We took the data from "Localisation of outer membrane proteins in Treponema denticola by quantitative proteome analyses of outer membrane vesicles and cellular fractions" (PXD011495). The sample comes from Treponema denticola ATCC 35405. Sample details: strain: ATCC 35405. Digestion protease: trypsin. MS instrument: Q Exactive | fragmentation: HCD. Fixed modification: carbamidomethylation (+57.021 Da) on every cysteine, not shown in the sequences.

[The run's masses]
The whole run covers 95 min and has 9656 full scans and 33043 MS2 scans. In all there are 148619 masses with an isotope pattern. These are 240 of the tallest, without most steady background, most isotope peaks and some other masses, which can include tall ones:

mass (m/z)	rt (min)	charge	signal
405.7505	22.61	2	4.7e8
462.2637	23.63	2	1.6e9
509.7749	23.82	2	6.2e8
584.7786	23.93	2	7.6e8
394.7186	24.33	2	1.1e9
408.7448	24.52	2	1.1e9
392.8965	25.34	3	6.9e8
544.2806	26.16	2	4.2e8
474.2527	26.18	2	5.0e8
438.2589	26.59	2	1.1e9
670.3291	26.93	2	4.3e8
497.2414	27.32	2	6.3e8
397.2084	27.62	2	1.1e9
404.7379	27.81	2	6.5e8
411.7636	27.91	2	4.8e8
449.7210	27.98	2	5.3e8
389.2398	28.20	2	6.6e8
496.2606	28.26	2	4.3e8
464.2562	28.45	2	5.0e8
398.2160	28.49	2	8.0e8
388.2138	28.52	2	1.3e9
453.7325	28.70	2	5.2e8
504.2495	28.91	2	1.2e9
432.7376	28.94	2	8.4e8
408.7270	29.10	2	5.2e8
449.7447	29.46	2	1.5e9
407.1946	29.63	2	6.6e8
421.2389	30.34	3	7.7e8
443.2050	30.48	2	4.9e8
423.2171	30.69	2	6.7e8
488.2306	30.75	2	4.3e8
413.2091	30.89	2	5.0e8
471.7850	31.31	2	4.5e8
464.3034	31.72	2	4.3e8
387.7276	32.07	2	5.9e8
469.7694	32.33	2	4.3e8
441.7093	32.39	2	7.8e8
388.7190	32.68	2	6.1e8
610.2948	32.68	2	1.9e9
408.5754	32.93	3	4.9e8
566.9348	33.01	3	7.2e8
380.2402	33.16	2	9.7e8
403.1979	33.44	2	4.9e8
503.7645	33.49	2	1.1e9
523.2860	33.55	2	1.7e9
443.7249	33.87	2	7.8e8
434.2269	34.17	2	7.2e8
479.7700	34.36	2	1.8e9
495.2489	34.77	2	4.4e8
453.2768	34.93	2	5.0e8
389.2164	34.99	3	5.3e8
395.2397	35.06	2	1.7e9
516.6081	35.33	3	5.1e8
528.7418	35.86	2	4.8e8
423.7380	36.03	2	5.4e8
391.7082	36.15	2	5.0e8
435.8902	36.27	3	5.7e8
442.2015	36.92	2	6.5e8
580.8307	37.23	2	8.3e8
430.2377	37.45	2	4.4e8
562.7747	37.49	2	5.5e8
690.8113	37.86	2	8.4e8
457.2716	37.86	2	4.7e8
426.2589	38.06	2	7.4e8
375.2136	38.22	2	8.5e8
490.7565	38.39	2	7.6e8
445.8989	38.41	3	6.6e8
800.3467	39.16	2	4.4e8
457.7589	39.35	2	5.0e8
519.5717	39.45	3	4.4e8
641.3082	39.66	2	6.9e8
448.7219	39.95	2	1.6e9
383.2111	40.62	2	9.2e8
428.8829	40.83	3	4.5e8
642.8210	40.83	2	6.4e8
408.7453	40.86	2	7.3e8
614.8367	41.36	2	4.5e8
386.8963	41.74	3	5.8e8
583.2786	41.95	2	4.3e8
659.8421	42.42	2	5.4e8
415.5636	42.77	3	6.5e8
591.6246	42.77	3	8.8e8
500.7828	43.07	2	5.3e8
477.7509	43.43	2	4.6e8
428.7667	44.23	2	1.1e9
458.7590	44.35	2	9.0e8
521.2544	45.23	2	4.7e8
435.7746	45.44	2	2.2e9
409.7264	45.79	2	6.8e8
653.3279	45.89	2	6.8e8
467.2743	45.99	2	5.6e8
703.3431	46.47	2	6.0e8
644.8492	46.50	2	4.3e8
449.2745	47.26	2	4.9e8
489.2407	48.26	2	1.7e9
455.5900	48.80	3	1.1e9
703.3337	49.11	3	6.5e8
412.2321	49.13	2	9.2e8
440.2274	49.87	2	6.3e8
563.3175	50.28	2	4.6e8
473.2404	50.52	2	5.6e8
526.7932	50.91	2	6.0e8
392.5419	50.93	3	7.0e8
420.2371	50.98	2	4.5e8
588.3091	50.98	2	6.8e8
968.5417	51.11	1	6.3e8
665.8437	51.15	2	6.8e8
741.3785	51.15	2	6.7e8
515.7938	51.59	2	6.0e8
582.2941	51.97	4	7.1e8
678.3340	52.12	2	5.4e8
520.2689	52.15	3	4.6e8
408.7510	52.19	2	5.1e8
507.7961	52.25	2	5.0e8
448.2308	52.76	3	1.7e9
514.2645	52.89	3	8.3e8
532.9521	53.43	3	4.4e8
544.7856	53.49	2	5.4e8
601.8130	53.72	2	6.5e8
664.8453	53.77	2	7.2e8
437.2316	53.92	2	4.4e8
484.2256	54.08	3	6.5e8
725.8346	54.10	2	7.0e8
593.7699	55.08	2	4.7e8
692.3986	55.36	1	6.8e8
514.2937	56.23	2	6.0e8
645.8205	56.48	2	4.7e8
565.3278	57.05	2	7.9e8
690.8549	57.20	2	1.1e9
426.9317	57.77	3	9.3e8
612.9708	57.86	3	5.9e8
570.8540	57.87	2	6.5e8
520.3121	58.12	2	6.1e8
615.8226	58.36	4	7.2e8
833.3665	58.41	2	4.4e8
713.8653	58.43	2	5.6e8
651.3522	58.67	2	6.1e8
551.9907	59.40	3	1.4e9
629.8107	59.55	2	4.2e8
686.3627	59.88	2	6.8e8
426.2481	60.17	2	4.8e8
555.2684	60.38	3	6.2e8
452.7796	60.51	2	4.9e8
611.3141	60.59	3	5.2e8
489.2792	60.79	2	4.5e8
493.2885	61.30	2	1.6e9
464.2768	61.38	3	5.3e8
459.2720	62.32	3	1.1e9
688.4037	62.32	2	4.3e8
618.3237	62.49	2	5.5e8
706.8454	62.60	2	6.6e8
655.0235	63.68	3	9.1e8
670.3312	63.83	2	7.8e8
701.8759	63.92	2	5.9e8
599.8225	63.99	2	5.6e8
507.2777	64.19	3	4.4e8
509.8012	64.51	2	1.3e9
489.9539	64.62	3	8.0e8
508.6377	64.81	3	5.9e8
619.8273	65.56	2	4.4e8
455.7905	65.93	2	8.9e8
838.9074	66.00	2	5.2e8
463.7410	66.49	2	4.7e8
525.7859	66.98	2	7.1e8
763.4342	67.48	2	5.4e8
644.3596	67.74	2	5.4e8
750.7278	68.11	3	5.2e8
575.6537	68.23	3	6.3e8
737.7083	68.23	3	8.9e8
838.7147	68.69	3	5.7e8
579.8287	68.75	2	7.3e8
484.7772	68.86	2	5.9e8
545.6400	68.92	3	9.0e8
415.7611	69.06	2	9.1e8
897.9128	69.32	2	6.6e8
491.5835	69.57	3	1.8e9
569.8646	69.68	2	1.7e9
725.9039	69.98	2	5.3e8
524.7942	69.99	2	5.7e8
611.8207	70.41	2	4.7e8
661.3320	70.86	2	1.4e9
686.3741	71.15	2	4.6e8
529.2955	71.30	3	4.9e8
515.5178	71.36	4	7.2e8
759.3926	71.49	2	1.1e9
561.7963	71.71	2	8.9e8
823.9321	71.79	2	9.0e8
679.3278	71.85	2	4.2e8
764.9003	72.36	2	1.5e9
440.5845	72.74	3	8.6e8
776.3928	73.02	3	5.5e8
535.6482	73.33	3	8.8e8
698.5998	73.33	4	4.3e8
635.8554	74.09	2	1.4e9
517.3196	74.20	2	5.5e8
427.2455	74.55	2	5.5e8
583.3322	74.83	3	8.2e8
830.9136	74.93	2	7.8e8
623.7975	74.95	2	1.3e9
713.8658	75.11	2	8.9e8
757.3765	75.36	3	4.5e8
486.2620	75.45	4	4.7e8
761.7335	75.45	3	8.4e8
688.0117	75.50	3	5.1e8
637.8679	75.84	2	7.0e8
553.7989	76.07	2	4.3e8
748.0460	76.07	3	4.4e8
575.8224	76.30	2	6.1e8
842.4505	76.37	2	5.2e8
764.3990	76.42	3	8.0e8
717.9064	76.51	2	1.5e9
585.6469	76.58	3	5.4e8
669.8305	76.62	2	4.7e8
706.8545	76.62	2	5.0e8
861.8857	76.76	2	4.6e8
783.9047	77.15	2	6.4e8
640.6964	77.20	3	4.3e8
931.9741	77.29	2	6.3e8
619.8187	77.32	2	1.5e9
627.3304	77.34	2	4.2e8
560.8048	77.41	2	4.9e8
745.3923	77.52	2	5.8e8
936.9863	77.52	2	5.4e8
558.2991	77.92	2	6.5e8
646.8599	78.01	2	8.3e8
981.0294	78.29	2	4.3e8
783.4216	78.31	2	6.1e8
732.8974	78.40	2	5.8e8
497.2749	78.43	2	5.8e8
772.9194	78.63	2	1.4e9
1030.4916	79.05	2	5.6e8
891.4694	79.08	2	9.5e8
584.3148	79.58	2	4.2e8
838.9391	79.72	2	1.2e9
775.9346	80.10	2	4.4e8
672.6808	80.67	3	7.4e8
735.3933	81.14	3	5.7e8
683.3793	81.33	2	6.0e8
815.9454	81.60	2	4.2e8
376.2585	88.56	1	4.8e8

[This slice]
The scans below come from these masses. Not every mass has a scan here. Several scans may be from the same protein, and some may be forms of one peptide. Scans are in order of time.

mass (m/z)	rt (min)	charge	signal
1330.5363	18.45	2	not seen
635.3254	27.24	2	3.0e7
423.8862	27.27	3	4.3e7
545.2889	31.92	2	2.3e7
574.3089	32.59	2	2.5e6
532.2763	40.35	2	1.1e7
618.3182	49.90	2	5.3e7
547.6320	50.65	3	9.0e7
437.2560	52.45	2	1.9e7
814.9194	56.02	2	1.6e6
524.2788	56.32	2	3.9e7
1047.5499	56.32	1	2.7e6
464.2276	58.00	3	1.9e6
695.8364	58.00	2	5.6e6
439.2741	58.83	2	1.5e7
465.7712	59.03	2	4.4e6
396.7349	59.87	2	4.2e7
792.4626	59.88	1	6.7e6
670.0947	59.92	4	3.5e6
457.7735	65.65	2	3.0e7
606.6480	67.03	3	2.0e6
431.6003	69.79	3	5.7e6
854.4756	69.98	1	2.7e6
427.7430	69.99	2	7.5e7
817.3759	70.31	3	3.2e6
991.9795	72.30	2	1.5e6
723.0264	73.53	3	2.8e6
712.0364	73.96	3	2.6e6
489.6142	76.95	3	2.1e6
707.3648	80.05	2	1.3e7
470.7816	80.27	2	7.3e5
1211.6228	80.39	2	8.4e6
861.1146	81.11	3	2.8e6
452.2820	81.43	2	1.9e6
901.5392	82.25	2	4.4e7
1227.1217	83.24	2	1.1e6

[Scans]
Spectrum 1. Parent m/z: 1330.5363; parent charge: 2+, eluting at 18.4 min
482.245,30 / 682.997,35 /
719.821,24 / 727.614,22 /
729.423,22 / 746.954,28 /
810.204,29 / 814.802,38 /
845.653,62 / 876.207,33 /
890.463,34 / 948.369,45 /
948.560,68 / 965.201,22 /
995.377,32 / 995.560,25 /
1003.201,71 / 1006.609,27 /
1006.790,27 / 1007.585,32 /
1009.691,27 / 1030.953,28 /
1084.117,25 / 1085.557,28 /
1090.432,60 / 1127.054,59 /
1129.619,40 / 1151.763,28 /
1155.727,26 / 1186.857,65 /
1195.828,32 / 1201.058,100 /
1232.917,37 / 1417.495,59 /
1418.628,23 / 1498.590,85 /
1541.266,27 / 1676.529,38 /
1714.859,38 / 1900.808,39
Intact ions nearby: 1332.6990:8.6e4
Assignment: unassigned

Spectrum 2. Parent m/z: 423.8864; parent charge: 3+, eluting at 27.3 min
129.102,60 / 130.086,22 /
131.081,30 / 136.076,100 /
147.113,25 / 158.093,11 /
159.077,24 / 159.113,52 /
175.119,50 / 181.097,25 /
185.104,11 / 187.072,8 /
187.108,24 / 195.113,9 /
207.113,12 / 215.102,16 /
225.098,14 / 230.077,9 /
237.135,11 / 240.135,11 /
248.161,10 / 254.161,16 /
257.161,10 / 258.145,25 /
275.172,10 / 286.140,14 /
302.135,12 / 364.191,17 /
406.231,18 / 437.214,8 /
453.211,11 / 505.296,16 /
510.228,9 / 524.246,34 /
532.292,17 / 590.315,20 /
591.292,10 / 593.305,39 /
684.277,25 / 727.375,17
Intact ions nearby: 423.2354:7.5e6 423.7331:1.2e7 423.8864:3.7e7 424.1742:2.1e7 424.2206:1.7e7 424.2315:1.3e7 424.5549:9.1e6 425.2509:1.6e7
Assignment: ASVDAVHSVEQK
Estimated confidence: firm, 99%
From: Citrate lyase, beta subunit (citE, Q73M77)
Assigned peaks:
129.102  y1-H2O
131.081  a2
258.145  b3
147.113  y1
159.077  b2
130.086  y1-NH3
590.315  y5
364.191  y6++
727.375  y6
286.140  int. VDA
302.135  int. SVD
240.135  b3-H2O
453.211  int. HSVE
591.292  y11-NH3++
257.161  y2-H2O
275.172  y2

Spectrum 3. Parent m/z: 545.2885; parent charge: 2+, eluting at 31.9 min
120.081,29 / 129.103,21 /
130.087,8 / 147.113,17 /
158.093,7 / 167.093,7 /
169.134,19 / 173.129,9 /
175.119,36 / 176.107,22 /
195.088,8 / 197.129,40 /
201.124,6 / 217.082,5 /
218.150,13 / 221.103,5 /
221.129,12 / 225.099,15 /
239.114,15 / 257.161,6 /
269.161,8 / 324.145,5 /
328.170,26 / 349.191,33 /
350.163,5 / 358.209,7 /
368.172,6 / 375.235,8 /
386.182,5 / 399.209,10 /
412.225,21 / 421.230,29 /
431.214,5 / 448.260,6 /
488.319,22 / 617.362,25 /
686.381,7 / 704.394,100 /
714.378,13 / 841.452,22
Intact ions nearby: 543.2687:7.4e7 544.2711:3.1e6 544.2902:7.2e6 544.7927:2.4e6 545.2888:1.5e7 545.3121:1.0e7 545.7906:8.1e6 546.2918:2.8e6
Assignment: FTHSEITVR
Estimated confidence: firm, 99%
From: Citrate lyase, beta subunit (citE, Q73M77)
Assigned peaks:
704.394  y6
175.119  y1
120.081  F immonium
421.230  y7++
617.362  y5
841.452  y7
488.319  y4
412.225  y7-H2O++
239.114  int. TH
225.099  int. HS
221.129  a2
173.129  int. TV-CO
375.235  y3
158.093  y1-NH3
358.209  y3-NH3
686.381  y6-H2O
368.172  b3-H2O
201.124  int. TV
257.161  y2-NH3
217.082  int. SE
386.182  b3
221.103  int. TH-H2O
431.214  int. SEIT

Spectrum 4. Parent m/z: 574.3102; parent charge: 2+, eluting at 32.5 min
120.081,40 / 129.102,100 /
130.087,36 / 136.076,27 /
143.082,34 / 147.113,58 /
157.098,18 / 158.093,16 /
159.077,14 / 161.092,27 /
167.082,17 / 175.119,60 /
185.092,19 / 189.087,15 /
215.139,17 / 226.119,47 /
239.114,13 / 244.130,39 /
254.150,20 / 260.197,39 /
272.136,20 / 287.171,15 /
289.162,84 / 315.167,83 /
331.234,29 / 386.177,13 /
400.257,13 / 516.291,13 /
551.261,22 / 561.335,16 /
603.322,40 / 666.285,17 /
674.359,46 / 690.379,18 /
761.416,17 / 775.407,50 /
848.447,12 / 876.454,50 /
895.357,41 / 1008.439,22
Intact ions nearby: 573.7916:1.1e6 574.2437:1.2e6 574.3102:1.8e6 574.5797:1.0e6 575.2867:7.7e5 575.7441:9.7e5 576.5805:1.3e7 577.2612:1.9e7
Assignment: GTITTASINNR
Estimated confidence: firm, 99%
From: site-specific DNA-methyltransferase (adenine-specific) (hsdM-1, Q73QS4)
Assigned peaks:
289.162  y2
315.167  int. SIN
175.119  y1
876.454  y8
775.407  y7
674.359  y6
603.322  y5
272.136  y2-NH3
254.150  b3-H2O
158.093  y1-NH3
159.077  b2
516.291  y4
386.177  y3-NH3

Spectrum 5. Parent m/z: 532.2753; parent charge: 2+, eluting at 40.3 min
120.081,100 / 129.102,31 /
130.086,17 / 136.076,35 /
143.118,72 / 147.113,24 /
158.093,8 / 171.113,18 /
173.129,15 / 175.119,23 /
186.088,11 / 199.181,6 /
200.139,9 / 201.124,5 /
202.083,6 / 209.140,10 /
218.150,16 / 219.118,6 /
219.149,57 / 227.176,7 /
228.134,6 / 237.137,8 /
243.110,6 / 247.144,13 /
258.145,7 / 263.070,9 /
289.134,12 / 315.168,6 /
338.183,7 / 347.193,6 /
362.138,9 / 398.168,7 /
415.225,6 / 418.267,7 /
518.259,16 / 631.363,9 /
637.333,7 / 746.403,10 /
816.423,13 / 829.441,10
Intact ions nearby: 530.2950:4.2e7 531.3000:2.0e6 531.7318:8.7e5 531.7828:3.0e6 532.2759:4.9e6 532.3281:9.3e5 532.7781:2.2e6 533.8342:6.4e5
Assignment: GIM[Oxidation]DVNSIAK
Estimated confidence: firm, 99%
From: Citrate lyase, beta subunit (citE, Q73M77)
Assigned peaks:
143.118  a2
129.102  y1-H2O
147.113  y1
171.113  b2
130.086  y1-NH3
218.150  y2
746.403  y7
829.441  y8-CH4SO
362.138  int. M[Oxidation]DV
200.139  y2-H2O
418.267  y4
258.145  y5-NH3++
315.168  int. NSI
201.124  y2-NH3

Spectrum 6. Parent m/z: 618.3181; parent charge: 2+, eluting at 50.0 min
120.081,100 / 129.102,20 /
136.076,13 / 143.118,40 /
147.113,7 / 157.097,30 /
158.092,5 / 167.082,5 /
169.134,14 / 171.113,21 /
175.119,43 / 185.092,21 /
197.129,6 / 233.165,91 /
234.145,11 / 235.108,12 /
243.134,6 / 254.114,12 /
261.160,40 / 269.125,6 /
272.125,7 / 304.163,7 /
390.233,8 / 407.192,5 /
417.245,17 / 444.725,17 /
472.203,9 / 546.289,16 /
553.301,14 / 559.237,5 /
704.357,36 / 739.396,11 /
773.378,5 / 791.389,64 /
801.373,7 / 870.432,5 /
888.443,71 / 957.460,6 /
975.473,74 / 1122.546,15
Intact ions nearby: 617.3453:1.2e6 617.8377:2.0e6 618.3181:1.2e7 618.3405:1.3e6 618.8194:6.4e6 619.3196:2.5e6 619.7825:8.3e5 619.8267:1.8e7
Assignment: IFSPSSAEIER
Estimated confidence: firm, 99%
From: Citrate lyase, beta subunit (citE, Q73M77)
Assigned peaks:
120.081  F immonium
233.165  a2
975.473  y9
888.443  y8
791.389  y7
175.119  y1
261.160  b2
704.357  y6
157.097  int. SP-CO
185.092  int. SP
417.245  y3
444.725  y8++
546.289  y4
1122.546  y10
254.114  int. SPS-H2O
235.108  int. FS
472.203  int. PSSAE
801.373  b8-H2O
272.125  int. SPS
304.163  y2
957.460  y9-H2O
243.134  int. EI
773.378  y7-H2O
167.082  int. SP-H2O
870.432  y8-H2O
158.092  y1-NH3

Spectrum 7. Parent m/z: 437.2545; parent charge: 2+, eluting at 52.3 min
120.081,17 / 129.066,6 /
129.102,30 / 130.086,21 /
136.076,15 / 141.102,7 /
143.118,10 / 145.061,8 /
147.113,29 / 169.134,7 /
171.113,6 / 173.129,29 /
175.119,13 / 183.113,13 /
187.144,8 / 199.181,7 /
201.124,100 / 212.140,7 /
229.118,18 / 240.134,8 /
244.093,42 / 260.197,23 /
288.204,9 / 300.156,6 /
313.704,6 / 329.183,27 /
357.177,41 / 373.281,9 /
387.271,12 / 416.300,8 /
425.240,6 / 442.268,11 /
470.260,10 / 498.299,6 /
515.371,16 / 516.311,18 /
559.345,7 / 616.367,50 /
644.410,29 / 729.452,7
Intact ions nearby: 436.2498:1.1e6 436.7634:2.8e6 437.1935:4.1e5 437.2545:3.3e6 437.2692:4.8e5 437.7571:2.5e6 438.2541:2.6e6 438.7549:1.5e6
Assignment: GSLGADLIK
Estimated confidence: good, 95%
From: Amino acid ABC transporter, amino acid-binding protein, putative (TDE_2091, Q73KX6)
Assigned peaks:
616.367  y6
244.093  int. GAD
357.177  int. LGAD
129.102  y1-H2O
147.113  y1
329.183  int. SLGA
260.197  y2
130.086  y1-NH3
373.281  y3
240.134  b3-H2O
145.061  b2
729.452  y7
559.345  y5
300.156  int. ADL

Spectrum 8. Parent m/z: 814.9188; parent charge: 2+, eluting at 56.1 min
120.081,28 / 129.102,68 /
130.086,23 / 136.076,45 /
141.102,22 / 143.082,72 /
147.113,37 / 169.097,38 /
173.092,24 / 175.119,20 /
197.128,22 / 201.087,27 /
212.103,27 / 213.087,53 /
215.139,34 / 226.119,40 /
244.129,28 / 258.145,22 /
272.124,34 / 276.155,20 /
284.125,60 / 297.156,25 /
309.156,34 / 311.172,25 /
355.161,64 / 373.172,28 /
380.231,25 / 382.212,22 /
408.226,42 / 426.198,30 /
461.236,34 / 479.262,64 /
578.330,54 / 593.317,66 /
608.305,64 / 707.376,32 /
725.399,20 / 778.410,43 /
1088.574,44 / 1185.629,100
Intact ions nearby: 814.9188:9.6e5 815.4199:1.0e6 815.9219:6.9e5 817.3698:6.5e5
Assignment: AAETAPPNVAVFGQEK
Estimated confidence: firm, 99%
From: site-specific DNA-methyltransferase (adenine-specific) (hsdM-1, Q73QS4)
Assigned peaks:
1185.629  y11
143.082  b2
129.102  y1-H2O
593.317  y11++
479.262  int. PPNVA
355.161  b4-H2O
608.305  y5
578.330  int. PPNVAV
1088.574  y10
778.410  y7
408.226  int. PPNV
169.097  int. AP
147.113  y1
461.236  y4
272.124  b3
309.156  int. PPN
707.376  y6
426.198  b5-H2O
244.129  a3
120.081  F immonium
373.172  b4
212.103  int. PN
201.087  int. AE
311.172  int. PNV
173.092  int. TA
130.086  y1-NH3
258.145  y2-H2O
382.212  int. PNVA
141.102  int. AP-CO
276.155  y2

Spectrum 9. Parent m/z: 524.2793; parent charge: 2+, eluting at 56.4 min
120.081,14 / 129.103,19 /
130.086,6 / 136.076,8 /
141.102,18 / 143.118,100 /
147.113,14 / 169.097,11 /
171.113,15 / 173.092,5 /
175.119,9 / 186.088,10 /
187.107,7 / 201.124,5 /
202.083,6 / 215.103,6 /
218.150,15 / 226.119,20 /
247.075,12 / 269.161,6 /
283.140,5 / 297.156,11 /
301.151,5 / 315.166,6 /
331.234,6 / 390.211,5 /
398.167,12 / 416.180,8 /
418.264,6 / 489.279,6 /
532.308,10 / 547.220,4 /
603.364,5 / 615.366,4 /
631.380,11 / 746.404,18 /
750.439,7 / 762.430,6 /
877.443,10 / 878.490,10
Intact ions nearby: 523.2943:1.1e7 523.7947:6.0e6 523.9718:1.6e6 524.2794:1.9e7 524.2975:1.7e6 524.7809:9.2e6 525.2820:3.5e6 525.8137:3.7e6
Relative to scan 5, the neutral mass is about 15.99 Da lighter. The peaks in common include scan 5's b2, y1, y2, y4 and y7.
Assignment: GIMDVNSIAK
Estimated confidence: firm, 99%
From: Citrate lyase, beta subunit (citE, Q73M77)
Assigned peaks:
143.118  a2
129.103  y1-H2O
746.404  y7
218.150  y2
171.113  b2
147.113  y1
247.075  int. MD
631.380  y6
297.156  int. NSI-H2O
877.443  y8
532.308  y5
416.180  int. DVNS
187.107  int. DV-CO
202.083  int. NS
331.234  y3
418.264  y4
130.086  y1-NH3
215.103  int. DV
315.166  int. NSI
301.151  int. VNS
201.124  y2-NH3
283.140  int. VNS-H2O

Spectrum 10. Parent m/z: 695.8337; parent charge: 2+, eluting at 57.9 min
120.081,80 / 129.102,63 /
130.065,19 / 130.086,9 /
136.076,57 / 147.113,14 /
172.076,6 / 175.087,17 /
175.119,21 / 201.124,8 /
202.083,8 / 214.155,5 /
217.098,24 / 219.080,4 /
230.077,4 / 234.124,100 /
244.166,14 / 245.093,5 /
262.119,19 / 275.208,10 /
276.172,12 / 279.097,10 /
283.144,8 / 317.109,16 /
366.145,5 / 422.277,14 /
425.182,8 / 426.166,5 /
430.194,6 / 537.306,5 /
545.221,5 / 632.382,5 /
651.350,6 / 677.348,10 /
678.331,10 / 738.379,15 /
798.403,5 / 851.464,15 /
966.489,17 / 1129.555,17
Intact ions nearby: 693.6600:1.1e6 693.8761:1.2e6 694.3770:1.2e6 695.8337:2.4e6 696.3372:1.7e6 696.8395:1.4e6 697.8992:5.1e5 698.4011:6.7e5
Assignment: NFYDLSNDFKK
Estimated confidence: firm, 99%
From: Antitoxin (TDE_1787, Q73LS5)
Assigned peaks:
234.124  a2
120.081  F immonium
129.102  y1-H2O
136.076  Y immonium
262.119  b2
1129.555  y9
966.489  y8
317.109  int. SND
738.379  y6
851.464  y7
147.113  y1
422.277  y3
276.172  int. FK
279.097  int. YD
275.208  y2
130.086  y1-NH3
202.083  int. SN
425.182  b3
201.124  int. LS
430.194  int. DLSN
651.350  y5
426.166  int. FYD
537.306  y4
245.093  b2-NH3
230.077  int. ND

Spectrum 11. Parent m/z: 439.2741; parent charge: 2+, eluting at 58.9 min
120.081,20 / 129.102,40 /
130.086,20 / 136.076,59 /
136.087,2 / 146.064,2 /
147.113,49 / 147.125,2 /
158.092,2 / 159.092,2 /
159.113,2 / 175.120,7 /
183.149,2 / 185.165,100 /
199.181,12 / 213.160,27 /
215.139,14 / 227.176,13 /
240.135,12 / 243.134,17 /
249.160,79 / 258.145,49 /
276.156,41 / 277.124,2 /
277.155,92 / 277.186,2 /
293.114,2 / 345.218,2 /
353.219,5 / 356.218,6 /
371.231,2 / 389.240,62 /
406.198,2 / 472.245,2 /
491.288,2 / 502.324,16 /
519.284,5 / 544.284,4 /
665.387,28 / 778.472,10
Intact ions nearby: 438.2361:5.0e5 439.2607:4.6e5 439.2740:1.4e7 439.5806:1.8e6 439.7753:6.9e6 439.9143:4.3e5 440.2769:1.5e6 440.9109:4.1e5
Assignment: VLYILEK
Estimated confidence: firm, 99%
From: Amino acid ABC transporter, amino acid-binding protein, putative (TDE_2091, Q73KX6)
Assigned peaks:
185.165  a2
277.155  int. LY
249.160  int. LY-CO
389.240  y3
136.076  Y immonium
147.113  y1
258.145  y2-H2O
276.156  y2
129.102  y1-H2O
665.387  y5
213.160  b2
130.086  y1-NH3
243.134  int. LE
502.324  y4
215.139  int. LE-CO
227.176  int. IL
199.181  int. IL-CO
778.472  y6
356.218  int. ILE
519.284  int. YILE
371.231  y3-H2O

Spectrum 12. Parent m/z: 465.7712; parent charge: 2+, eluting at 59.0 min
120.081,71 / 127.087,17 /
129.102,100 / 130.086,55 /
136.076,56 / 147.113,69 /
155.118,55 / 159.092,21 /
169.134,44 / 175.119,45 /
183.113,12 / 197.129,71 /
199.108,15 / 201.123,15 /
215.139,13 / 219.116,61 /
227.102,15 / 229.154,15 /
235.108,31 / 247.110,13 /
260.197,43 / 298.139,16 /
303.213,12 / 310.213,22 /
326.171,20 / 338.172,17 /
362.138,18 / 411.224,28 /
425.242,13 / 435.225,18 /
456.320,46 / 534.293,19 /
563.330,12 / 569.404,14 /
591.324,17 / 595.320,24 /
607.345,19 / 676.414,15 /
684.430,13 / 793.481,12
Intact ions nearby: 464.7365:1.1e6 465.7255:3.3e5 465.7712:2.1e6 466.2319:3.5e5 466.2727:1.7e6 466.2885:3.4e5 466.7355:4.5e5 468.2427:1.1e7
Assignment: M[Oxidation]VDLPVIK
Estimated confidence: firm, 99%
From: Citrate lyase, beta subunit (citE, Q73M77)
Assigned peaks:
129.102  y1-H2O
147.113  y1
219.116  a2
130.086  y1-NH3
456.320  y4
260.197  y2
411.224  b4-CH4SO
310.213  int. LPV
326.171  int. DLP
607.345  b6-CH4SO
362.138  b3
298.139  b3-CH4SO
569.404  y5
247.110  b2
425.242  int. VDLP
684.430  y6
183.113  b2-CH4SO

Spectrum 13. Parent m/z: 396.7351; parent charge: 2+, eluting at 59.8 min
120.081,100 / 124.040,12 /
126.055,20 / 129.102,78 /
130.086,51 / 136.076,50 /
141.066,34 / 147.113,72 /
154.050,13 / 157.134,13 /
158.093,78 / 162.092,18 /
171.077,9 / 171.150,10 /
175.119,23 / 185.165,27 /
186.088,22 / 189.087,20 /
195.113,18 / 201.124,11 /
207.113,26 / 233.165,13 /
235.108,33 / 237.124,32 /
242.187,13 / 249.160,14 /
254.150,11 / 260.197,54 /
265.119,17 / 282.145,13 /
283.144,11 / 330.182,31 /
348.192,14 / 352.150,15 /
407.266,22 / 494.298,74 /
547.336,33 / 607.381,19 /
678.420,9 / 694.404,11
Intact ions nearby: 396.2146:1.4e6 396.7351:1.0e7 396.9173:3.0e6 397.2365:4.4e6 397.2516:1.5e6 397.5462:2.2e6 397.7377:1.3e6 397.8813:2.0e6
Assignment: NALSFLK
Estimated confidence: firm, 99%
From: Citrate lyase, beta subunit (citE, Q73M77)
Assigned peaks:
120.081  F immonium
158.093  a2
129.102  y1-H2O
494.298  y4
147.113  y1
260.197  y2
130.086  y1-NH3
235.108  int. SF
330.182  int. LSF-H2O
207.113  int. SF-CO
407.266  y3
186.088  b2
607.381  y5
348.192  int. LSF
282.145  b3-NH3
242.187  y2-H2O
201.124  int. LS
678.420  y6

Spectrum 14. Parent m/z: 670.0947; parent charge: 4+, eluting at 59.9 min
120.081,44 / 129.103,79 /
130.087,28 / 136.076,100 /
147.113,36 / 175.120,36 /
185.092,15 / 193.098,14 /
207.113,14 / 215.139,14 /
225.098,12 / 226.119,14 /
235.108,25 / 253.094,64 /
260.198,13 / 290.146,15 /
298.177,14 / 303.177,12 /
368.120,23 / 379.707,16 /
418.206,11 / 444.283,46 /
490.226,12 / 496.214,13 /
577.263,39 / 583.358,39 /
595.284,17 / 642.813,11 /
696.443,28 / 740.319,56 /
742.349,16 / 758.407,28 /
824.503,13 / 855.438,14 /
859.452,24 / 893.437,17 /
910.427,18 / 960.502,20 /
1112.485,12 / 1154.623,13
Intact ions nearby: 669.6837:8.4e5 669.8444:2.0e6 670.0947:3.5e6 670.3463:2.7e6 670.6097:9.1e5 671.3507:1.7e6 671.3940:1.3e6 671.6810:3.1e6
Assignment: unknown

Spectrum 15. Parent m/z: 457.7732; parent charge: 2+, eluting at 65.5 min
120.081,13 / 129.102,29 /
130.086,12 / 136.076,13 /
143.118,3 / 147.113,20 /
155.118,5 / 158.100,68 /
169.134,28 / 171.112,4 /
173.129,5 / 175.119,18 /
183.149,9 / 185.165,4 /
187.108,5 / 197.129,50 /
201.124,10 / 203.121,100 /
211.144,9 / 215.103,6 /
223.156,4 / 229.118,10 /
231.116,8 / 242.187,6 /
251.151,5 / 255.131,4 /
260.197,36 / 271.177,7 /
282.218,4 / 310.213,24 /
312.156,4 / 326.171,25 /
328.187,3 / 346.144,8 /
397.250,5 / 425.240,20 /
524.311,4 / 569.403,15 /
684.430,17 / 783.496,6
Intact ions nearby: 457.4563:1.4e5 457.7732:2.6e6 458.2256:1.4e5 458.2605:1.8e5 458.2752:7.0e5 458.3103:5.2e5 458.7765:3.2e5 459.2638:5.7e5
Against scan 12, the neutral mass is about 16.00 Da lighter. Recurring here: that scan's y1, y2, y5 and y6. Moved by the same mass: scan 12's b2 to 231.116, b3 to 346.144.
Assignment: MVDLPVIK
Estimated confidence: firm, 99%
From: Citrate lyase, beta subunit (citE, Q73M77)
Assigned peaks:
203.121  a2
260.197  y2
129.102  y1-H2O
326.171  int. DLP
310.213  int. LPV
147.113  y1
425.240  int. VDLP
684.430  y6
569.403  y5
130.086  y1-NH3
231.116  b2
346.144  b3
783.496  y7
242.187  y2-H2O
328.187  int. VDL

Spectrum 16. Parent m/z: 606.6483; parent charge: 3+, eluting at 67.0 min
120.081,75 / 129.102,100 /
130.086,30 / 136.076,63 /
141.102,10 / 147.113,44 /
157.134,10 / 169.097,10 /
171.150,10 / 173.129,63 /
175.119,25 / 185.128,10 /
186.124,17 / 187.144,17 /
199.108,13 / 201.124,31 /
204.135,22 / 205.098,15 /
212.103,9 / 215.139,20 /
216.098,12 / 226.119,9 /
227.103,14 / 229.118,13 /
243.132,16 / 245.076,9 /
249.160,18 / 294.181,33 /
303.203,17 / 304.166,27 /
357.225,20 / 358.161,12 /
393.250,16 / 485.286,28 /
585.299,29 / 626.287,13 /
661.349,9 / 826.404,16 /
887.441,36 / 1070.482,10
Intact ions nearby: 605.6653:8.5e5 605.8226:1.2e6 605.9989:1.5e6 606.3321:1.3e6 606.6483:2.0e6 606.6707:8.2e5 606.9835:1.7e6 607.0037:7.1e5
Assignment: SIRQPEDEDLEIVFK
Estimated confidence: firm, 99%
From: AMMECR1 domain-containing protein (TDE_2449, Q73JP6)
Assigned peaks:
129.102  y1-H2O
120.081  F immonium
173.129  a2
147.113  y1
294.181  y2
201.124  b2
130.086  y1-NH3
485.286  b4
357.225  b3
826.404  b7
393.250  y3
358.161  int. EDL
1070.482  b9

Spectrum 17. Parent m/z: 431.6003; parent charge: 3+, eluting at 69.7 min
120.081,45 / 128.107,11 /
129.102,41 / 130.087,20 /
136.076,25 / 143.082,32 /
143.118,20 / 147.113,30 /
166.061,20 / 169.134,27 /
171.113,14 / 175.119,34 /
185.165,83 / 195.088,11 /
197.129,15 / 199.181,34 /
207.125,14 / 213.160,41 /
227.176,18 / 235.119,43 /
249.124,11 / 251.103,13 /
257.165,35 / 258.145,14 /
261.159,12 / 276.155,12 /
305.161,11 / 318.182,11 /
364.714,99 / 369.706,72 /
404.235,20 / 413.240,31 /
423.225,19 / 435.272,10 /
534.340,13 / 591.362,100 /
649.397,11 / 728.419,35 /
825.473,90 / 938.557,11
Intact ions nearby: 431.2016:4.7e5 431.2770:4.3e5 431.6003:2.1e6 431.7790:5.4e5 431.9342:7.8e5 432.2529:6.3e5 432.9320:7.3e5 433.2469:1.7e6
Assignment: AAVILPHGVLFR
Estimated confidence: firm, 99%
From: site-specific DNA-methyltransferase (adenine-specific) (hsdM-1, Q73QS4)
Assigned peaks:
591.362  y5
364.714  y6++
825.473  y7
185.165  int. VI-CO
120.081  F immonium
235.119  int. PH
213.160  int. VI
728.419  y6
199.181  int. IL-CO
175.119  y1
143.082  b2
413.240  y7++
143.118  int. AV-CO
227.176  int. IL
171.113  int. AV
207.125  int. PH-CO
534.340  y4
261.159  int. LF
938.557  y8
195.088  int. HG
305.161  y2-NH3
435.272  y3

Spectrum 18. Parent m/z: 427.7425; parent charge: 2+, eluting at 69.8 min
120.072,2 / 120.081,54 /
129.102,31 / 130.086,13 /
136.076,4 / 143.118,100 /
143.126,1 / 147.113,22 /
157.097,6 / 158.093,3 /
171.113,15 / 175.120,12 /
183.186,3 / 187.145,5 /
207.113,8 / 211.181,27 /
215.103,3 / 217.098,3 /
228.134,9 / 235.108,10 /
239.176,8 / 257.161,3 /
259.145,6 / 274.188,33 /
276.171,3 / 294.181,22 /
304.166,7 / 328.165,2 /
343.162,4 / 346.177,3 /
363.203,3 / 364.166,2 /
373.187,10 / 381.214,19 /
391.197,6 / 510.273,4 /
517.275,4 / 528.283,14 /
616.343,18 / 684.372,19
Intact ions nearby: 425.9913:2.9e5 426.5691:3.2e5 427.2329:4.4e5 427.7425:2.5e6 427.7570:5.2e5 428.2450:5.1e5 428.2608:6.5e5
Assignment: GLGVFSFK
Estimated confidence: firm, 99%
From: Citrate lyase, beta subunit (citE, Q73M77)
Assigned peaks:
143.118  a2
120.081  F immonium
129.102  y1-H2O
147.113  y1
294.181  y2
381.214  y3
684.372  y6
171.113  b2
528.283  y4
130.086  y1-NH3
235.108  int. FS
228.134  b3
207.113  int. FS-CO
304.166  int. GVF
157.097  int. GV
391.197  int. GVFS
510.273  y4-H2O
276.171  y2-H2O
217.098  int. FS-H2O
363.203  y3-H2O

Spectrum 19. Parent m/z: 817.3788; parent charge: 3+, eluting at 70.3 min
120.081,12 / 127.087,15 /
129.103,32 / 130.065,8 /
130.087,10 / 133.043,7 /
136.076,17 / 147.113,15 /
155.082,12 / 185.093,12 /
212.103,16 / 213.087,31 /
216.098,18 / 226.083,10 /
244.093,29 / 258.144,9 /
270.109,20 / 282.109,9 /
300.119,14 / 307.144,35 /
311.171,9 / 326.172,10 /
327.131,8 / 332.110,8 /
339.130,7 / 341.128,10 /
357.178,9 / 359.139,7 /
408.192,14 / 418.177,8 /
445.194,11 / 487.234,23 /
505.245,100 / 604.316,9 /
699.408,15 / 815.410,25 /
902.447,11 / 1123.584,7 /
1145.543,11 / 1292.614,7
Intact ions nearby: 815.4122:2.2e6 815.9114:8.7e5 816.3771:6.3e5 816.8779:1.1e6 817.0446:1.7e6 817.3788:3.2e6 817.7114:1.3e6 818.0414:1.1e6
Assignment: unassigned

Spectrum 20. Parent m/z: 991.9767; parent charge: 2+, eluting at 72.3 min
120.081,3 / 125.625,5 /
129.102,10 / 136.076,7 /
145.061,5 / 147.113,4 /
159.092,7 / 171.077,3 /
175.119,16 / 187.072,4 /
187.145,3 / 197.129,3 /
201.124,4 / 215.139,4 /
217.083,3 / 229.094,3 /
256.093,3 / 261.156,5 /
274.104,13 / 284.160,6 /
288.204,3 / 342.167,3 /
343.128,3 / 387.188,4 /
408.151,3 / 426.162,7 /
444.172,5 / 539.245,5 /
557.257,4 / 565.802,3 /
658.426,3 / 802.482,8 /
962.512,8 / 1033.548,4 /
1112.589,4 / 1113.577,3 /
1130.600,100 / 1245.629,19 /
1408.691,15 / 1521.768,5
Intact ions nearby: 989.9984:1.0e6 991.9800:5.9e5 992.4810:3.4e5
Assignment: SGESTLYDPACGSGSLLIR
Estimated confidence: firm, 99%
From: site-specific DNA-methyltransferase (adenine-specific) (hsdM-1, Q73QS4)
Assigned peaks:
1130.600  y11
1245.629  y12
175.119  y1
1408.691  y13
274.104  b3
962.512  y9
802.482  y8
136.076  Y immonium
444.172  b5-H2O
145.061  b2
1521.768  y14
215.139  int. TL
1033.548  y10
557.257  b6-H2O
187.072  int. GE
1112.589  y11-H2O
201.124  int. SL
1113.577  y11-NH3
187.145  int. TL-CO
256.093  b3-H2O
217.083  int. ES
658.426  y6
197.129  int. TL-H2O
343.128  b4-H2O
565.802  y11++
288.204  y2

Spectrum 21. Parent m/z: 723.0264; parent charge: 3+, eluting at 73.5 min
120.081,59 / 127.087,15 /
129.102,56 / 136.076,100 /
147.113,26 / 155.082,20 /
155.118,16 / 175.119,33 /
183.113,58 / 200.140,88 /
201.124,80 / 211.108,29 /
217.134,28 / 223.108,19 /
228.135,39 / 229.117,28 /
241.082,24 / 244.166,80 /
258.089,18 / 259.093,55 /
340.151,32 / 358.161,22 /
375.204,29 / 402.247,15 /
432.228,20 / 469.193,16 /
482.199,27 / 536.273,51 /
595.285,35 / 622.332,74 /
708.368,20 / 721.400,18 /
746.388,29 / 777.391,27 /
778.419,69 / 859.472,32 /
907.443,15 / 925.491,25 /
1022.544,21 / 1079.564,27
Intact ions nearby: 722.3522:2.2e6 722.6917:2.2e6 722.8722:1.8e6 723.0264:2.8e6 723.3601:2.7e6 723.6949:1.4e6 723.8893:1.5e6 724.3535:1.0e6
Assignment: HSQELLSYEGPFGVGYGVAR isolated at M+1
Estimated confidence: firm, 99%
From: AMMECR1 domain-containing protein (TDE_2449, Q73JP6)
Assigned peaks:
136.076  Y immonium
622.332  y6
778.419  y8
120.081  F immonium
228.135  int. GVA
595.285  b5
175.119  y1
482.199  b4
777.391  b7-H2O
1079.564  y11
925.491  y9
1022.544  y10
708.368  b6
721.400  y7
402.247  y4

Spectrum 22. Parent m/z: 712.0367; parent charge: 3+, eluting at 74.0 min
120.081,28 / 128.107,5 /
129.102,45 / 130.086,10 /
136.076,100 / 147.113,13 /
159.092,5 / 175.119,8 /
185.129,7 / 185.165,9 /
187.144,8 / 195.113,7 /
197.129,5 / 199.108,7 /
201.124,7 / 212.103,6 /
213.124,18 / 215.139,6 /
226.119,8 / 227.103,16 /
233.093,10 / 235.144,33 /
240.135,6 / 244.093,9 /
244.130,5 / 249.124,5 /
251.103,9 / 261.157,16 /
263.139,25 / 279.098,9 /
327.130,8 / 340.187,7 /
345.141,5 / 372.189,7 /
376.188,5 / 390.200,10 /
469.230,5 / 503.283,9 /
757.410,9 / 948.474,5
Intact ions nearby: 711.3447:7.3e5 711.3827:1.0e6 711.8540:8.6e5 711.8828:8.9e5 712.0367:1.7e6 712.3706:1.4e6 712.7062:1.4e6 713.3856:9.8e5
Assignment: YDQTLPELEKETALLENK
Estimated confidence: good, 90%
From: site-specific DNA-methyltransferase (adenine-specific) (hsdM-1, Q73QS4)
Assigned peaks:
136.076  Y immonium
129.102  y1-H2O
261.157  y2
147.113  y1
390.200  y3
130.086  y1-NH3
503.283  y4
279.098  b2
757.410  y13++
251.103  a2
327.130  int. DQT-H2O
340.187  int. LPE
372.189  y3-H2O
469.230  int. PELE
345.141  int. DQT
244.130  y2-NH3

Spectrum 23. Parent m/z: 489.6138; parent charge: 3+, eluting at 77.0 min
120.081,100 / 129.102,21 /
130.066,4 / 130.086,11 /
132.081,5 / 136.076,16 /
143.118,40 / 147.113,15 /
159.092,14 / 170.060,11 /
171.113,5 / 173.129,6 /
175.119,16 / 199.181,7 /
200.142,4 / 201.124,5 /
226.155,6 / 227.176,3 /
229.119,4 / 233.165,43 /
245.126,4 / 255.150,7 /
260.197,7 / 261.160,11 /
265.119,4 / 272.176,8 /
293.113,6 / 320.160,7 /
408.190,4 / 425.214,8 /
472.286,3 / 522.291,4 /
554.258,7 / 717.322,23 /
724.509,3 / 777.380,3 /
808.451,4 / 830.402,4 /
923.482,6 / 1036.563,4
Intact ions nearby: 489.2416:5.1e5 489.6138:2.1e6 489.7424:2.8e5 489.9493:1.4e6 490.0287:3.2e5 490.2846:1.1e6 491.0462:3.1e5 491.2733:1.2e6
Assignment: GIFIIDASKDFIK
Estimated confidence: firm, 99%
From: site-specific DNA-methyltransferase (adenine-specific) (hsdM-1, Q73QS4)
Assigned peaks:
120.081  F immonium
233.165  int. IF-CO
143.118  a2
129.102  y1-H2O
147.113  y1
130.086  y1-NH3
261.160  int. IF
199.181  int. II-CO
260.197  y2
923.482  y8
201.124  int. ID-CO
171.113  b2
1036.563  y9
808.451  y7
229.119  int. ID
522.291  y4
227.176  int. II

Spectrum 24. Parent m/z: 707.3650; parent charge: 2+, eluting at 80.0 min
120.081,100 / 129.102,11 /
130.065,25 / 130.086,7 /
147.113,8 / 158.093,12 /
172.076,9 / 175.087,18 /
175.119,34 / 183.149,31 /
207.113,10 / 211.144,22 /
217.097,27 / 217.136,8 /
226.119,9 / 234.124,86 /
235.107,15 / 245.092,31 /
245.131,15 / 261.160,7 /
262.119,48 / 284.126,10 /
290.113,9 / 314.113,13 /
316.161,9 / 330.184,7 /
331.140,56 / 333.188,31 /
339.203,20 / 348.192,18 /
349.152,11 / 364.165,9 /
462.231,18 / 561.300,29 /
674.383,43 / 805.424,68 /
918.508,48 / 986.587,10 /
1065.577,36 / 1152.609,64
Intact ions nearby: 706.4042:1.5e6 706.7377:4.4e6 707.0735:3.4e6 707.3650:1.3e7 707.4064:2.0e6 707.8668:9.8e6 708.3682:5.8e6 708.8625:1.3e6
Assignment: NFSFLMLVESAR
Estimated confidence: firm, 99%
From: Citrate lyase, beta subunit (citE, Q73M77)
Assigned peaks:
120.081  F immonium
234.124  a2
805.424  y7
1152.609  y10
331.140  b3-H2O
918.508  y8
262.119  b2
674.383  y6
1065.577  y9
175.119  y1
245.092  b2-NH3
333.188  y3
561.300  y5
217.097  int. FS-H2O
462.231  y4
348.192  int. SFL
235.107  int. FS
245.131  int. LM
158.093  y1-NH3
349.152  b3
207.113  int. FS-CO
316.161  y3-NH3
217.136  int. LM-CO
261.160  int. FL
330.184  int. SFL-H2O

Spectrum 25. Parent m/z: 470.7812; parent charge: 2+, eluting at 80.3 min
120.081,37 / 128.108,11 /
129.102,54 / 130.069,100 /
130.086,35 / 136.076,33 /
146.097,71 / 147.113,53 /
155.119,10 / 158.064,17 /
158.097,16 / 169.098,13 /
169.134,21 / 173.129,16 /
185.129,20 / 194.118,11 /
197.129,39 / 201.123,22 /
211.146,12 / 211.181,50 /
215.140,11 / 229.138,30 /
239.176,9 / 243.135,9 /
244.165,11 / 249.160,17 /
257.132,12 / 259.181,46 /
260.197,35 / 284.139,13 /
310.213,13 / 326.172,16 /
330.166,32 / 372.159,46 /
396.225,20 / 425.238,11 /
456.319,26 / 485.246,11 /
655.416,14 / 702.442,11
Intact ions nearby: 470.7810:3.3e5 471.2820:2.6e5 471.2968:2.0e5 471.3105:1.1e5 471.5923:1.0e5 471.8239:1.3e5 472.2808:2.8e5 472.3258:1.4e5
Compared with scan 15, this peptide measures about 26.02 Da heavier. Recurring here: scan 15's y1 and y2. Shifted by that mass: scan 15's b2 to 257.132, b3 to 372.159.
Assignment: [Delta:H(2)C(2)]-MVDLPVIK
Estimated confidence: good, 90%
From: Citrate lyase, beta subunit (citE, Q73M77)
Assigned peaks:
130.069  a1
129.102  y1-H2O
147.113  y1
372.159  b3
260.197  y2
130.086  y1-NH3
229.138  a2
456.319  y4
158.064  b1
326.172  int. DLP
310.213  int. LPV
257.132  b2
425.238  int. VDLP
485.246  b4

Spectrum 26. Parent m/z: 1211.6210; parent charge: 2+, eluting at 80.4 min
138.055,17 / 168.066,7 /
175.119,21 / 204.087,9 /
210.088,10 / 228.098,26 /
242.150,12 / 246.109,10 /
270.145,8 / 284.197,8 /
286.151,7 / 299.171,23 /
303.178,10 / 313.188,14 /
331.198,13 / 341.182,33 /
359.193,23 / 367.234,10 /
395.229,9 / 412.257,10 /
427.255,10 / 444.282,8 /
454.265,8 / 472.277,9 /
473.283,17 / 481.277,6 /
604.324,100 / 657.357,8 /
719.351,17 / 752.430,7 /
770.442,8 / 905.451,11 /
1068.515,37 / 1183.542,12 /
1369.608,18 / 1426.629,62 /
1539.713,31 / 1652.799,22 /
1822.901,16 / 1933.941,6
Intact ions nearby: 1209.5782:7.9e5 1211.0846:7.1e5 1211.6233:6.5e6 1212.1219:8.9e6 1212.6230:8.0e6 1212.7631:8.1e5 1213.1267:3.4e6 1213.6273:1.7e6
Assignment: ASSLIQGLLLGGEDYSVDMGIQR
Estimated confidence: firm, 99%
From: Citrate lyase, beta subunit (citE, Q73M77)
Assigned peaks:
604.324  y5
1426.629  y13
1068.515  y9
341.182  b4-H2O
1539.713  y14
228.098  b3-H2O
299.171  int. IQG
359.193  b4
1652.799  y15
175.119  y1
1369.608  y12
473.283  y4
719.351  y6
1822.901  y17
331.198  a4
242.150  int. IQ
1183.542  y10
905.451  y8
412.257  int. LIQG
246.109  b3
303.178  y2
472.277  b5
657.357  b7
444.282  a5
770.442  b8
454.265  b5-H2O
284.197  int. GLL
286.151  y2-NH3
752.430  b8-H2O
1933.941  y18-NH3

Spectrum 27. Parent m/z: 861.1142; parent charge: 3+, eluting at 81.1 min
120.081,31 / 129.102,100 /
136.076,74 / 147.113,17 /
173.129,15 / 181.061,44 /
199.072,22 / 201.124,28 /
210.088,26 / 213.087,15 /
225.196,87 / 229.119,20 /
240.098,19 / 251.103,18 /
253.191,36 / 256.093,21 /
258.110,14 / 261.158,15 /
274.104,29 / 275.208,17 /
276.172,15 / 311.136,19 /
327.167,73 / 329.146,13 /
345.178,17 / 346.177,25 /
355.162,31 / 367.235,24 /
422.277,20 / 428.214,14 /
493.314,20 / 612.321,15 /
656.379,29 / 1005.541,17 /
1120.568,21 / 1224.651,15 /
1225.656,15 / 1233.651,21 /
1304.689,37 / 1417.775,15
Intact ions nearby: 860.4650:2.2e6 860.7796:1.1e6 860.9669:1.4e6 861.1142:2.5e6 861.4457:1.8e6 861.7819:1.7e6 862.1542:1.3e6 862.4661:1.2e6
Assignment: ESGVYSLVEQAIALDSYVYAFKK isolated at M+1
Estimated confidence: firm, 99%
From: Amino acid ABC transporter, amino acid-binding protein, putative (TDE_2091, Q73KX6)
Assigned peaks:
129.102  y1-H2O
136.076  Y immonium
1304.689  y11
120.081  F immonium
355.162  b4-H2O
656.379  y5
274.104  b3
199.072  b2-H2O
1120.568  y9
256.093  b3-H2O
1233.651  y10
422.277  y3
493.314  y4
311.136  int. EQA-H2O
147.113  y1
1005.541  y8
275.208  y2
1417.775  y12
428.214  int. VEQA
329.146  int. EQA

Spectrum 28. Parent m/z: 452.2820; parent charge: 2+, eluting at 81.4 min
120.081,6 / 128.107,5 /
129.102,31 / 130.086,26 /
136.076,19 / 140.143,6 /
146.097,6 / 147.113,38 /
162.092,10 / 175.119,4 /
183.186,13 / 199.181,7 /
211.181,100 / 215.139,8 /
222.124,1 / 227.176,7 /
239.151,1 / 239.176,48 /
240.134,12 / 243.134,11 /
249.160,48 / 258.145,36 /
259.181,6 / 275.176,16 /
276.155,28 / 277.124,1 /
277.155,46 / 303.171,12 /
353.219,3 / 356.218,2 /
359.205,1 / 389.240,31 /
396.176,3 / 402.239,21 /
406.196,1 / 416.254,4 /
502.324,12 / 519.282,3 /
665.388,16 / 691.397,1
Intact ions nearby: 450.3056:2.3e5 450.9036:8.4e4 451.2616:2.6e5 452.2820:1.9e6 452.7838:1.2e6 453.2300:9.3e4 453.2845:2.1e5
Compared with scan 11, this peptide measures about 26.02 Da heavier. The peaks in common include that scan's y1, y2, y3, y4 and y5. Moved by the same mass: that scan's b2 to 239.176.
Assignment: [Delta:H(2)C(2)]-VLYILEK
Estimated confidence: good, 90%
From: Amino acid ABC transporter, amino acid-binding protein, putative (TDE_2091, Q73KX6)
Assigned peaks:
211.181  a2
249.160  int. LY-CO
239.176  b2
277.155  int. LY
147.113  y1
258.145  y2-H2O
129.102  y1-H2O
389.240  y3
276.155  y2
130.086  y1-NH3
402.239  b3
136.076  Y immonium
665.388  y5
502.324  y4
243.134  int. LE
215.139  int. LE-CO
227.176  int. IL
199.181  int. IL-CO
519.282  int. YILE
356.218  int. ILE

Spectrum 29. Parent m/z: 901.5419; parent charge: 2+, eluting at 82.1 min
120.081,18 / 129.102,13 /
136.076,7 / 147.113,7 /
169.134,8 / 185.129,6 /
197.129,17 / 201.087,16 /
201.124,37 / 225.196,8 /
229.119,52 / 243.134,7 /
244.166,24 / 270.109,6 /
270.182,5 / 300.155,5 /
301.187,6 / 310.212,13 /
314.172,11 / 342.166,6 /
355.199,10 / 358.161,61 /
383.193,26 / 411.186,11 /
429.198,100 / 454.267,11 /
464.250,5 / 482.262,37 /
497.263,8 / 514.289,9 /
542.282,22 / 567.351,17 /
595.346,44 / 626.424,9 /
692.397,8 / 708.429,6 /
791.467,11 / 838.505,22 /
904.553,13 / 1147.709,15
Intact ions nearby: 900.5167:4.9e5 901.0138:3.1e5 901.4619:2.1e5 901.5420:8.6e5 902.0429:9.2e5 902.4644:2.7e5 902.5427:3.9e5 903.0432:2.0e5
Assignment: DLEAIIPVLPDGIVIPK
Estimated confidence: firm, 99%
From: Citrate lyase, beta subunit (citE, Q73M77)
Assigned peaks:
429.198  b4
358.161  b3
229.119  b2
595.346  int. PDGIVI
201.124  a2
482.262  int. PDGIV
383.193  int. LPDG
244.166  y2
542.282  b5
838.505  y8
197.129  int. PV
201.087  int. EA
1147.709  y11
310.212  int. IPV
129.102  y1-H2O
314.172  int. LEA
411.186  b4-H2O
626.424  y6
514.289  a5
169.134  int. PV-CO
147.113  y1
243.134  int. LE
270.109  int. PDG
185.129  int. AI
270.182  int. GIV

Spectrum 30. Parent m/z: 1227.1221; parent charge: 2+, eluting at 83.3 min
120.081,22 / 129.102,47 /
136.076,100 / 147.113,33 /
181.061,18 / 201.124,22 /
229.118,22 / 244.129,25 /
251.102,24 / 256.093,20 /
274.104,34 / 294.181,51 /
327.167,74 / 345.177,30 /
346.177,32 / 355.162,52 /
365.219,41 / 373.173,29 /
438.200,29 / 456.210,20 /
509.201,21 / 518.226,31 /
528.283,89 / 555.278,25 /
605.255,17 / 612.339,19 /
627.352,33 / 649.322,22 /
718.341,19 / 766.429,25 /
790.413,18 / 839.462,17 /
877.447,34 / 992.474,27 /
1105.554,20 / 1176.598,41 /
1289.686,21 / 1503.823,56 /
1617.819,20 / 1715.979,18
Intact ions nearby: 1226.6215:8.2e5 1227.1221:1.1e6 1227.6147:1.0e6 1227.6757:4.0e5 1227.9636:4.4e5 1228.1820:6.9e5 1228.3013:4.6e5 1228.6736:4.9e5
Assignment: ESGVYSLVEQAIALDSYVYAFK isolated at M+1
Estimated confidence: firm, 99%
From: Amino acid ABC transporter, amino acid-binding protein, putative (TDE_2091, Q73KX6)
Assigned peaks:
136.076  Y immonium
528.283  y4
355.162  b4-H2O
294.181  y2
129.102  y1-H2O
365.219  y3
1176.598  y10
274.104  b3
877.447  y7
147.113  y1
627.352  y5
518.226  b5-H2O
345.177  a4
373.173  b4
992.474  y8
244.129  int. SGV
251.102  int. YS
229.118  int. VE
120.081  F immonium
201.124  int. SL
1289.686  y11
256.093  b3-H2O
1105.554  y9
1617.819  y14
718.341  b7-H2O
790.413  y6
605.255  b6-H2O

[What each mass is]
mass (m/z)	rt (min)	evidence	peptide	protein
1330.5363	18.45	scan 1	no label	-
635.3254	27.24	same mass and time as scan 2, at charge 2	ASVDAVHSVEQK	citE
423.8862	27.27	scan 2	ASVDAVHSVEQK	citE
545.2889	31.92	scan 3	FTHSEITVR	citE
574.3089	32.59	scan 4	GTITTASINNR	hsdM-1
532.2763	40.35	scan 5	GIM[Oxidation]DVNSIAK	citE
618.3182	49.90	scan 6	IFSPSSAEIER	citE
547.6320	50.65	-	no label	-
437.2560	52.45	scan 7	GSLGADLIK	Amino acid ABC transporter, amino acid-binding protein, putative (Q73KX6)
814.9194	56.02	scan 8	AAETAPPNVAVFGQEK	hsdM-1
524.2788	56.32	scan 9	GIMDVNSIAK	citE
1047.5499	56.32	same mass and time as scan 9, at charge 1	GIMDVNSIAK	citE
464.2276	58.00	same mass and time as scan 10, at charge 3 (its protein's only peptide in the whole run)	NFYDLSNDFKK	Antitoxin (Q73LS5) (rests on one peptide)
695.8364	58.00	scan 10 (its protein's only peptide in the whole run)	NFYDLSNDFKK	Antitoxin (Q73LS5) (rests on one peptide)
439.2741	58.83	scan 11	VLYILEK	Amino acid ABC transporter, amino acid-binding protein, putative (Q73KX6)
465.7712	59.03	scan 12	M[Oxidation]VDLPVIK	citE
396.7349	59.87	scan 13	NALSFLK	citE
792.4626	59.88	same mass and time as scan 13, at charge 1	NALSFLK	citE
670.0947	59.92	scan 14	no label	-
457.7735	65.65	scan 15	MVDLPVIK	citE
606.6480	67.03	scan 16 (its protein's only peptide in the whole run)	SIRQPEDEDLEIVFK	AMMECR1 domain-containing protein (Q73JP6) (rests on one peptide)
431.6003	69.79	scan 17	AAVILPHGVLFR	hsdM-1
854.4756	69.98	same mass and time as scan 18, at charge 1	GLGVFSFK	citE
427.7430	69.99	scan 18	GLGVFSFK	citE
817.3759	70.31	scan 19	no label	-
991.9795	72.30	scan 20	SGESTLYDPACGSGSLLIR	hsdM-1
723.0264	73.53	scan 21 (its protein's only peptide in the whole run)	HSQELLSYEGPFGVGYGVAR isolated at M+1	AMMECR1 domain-containing protein (Q73JP6) (rests on one peptide)
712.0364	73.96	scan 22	YDQTLPELEKETALLENK	hsdM-1
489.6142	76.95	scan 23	GIFIIDASKDFIK	hsdM-1
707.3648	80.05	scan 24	NFSFLMLVESAR	citE
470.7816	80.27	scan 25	[Delta:H(2)C(2)]-MVDLPVIK	citE
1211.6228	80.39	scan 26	ASSLIQGLLLGGEDYSVDMGIQR	citE
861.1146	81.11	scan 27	ESGVYSLVEQAIALDSYVYAFKK isolated at M+1	Amino acid ABC transporter, amino acid-binding protein, putative (Q73KX6)
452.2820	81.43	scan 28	[Delta:H(2)C(2)]-VLYILEK	Amino acid ABC transporter, amino acid-binding protein, putative (Q73KX6)
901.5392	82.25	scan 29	DLEAIIPVLPDGIVIPK	citE
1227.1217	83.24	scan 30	ESGVYSLVEQAIALDSYVYAFK isolated at M+1	Amino acid ABC transporter, amino acid-binding protein, putative (Q73KX6)

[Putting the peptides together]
- Scans 2, 3, 5, 6, 9, 12, 13, 15, 18, 24, 25, 26 and 29: 10 peptides of Citrate lyase, beta subunit (citE, Q73M77). These scans cover residues 51-66, 78-106, 119-163, 231-241, 256-263 and 266-273 of its 289 residues.
- Scans 4, 8, 17, 20, 22 and 23: 6 peptides of site-specific DNA-methyltransferase (adenine-specific) (hsdM-1, Q73QS4). These scans cover residues 183-217, 316-327, 377-389, 732-742 and 842-859 of its 871 residues.
- Scans 7, 11, 27, 28 and 30: 4 peptides of Amino acid ABC transporter, amino acid-binding protein, putative (TDE_2091, Q73KX6). These scans cover residues 160-168, 216-238 and 250-256 of its 277 residues.
- Scans 16 and 21: 2 peptides of AMMECR1 domain-containing protein (TDE_2449, Q73JP6). These scans cover residues 250-269 and 274-288 of its 468 residues.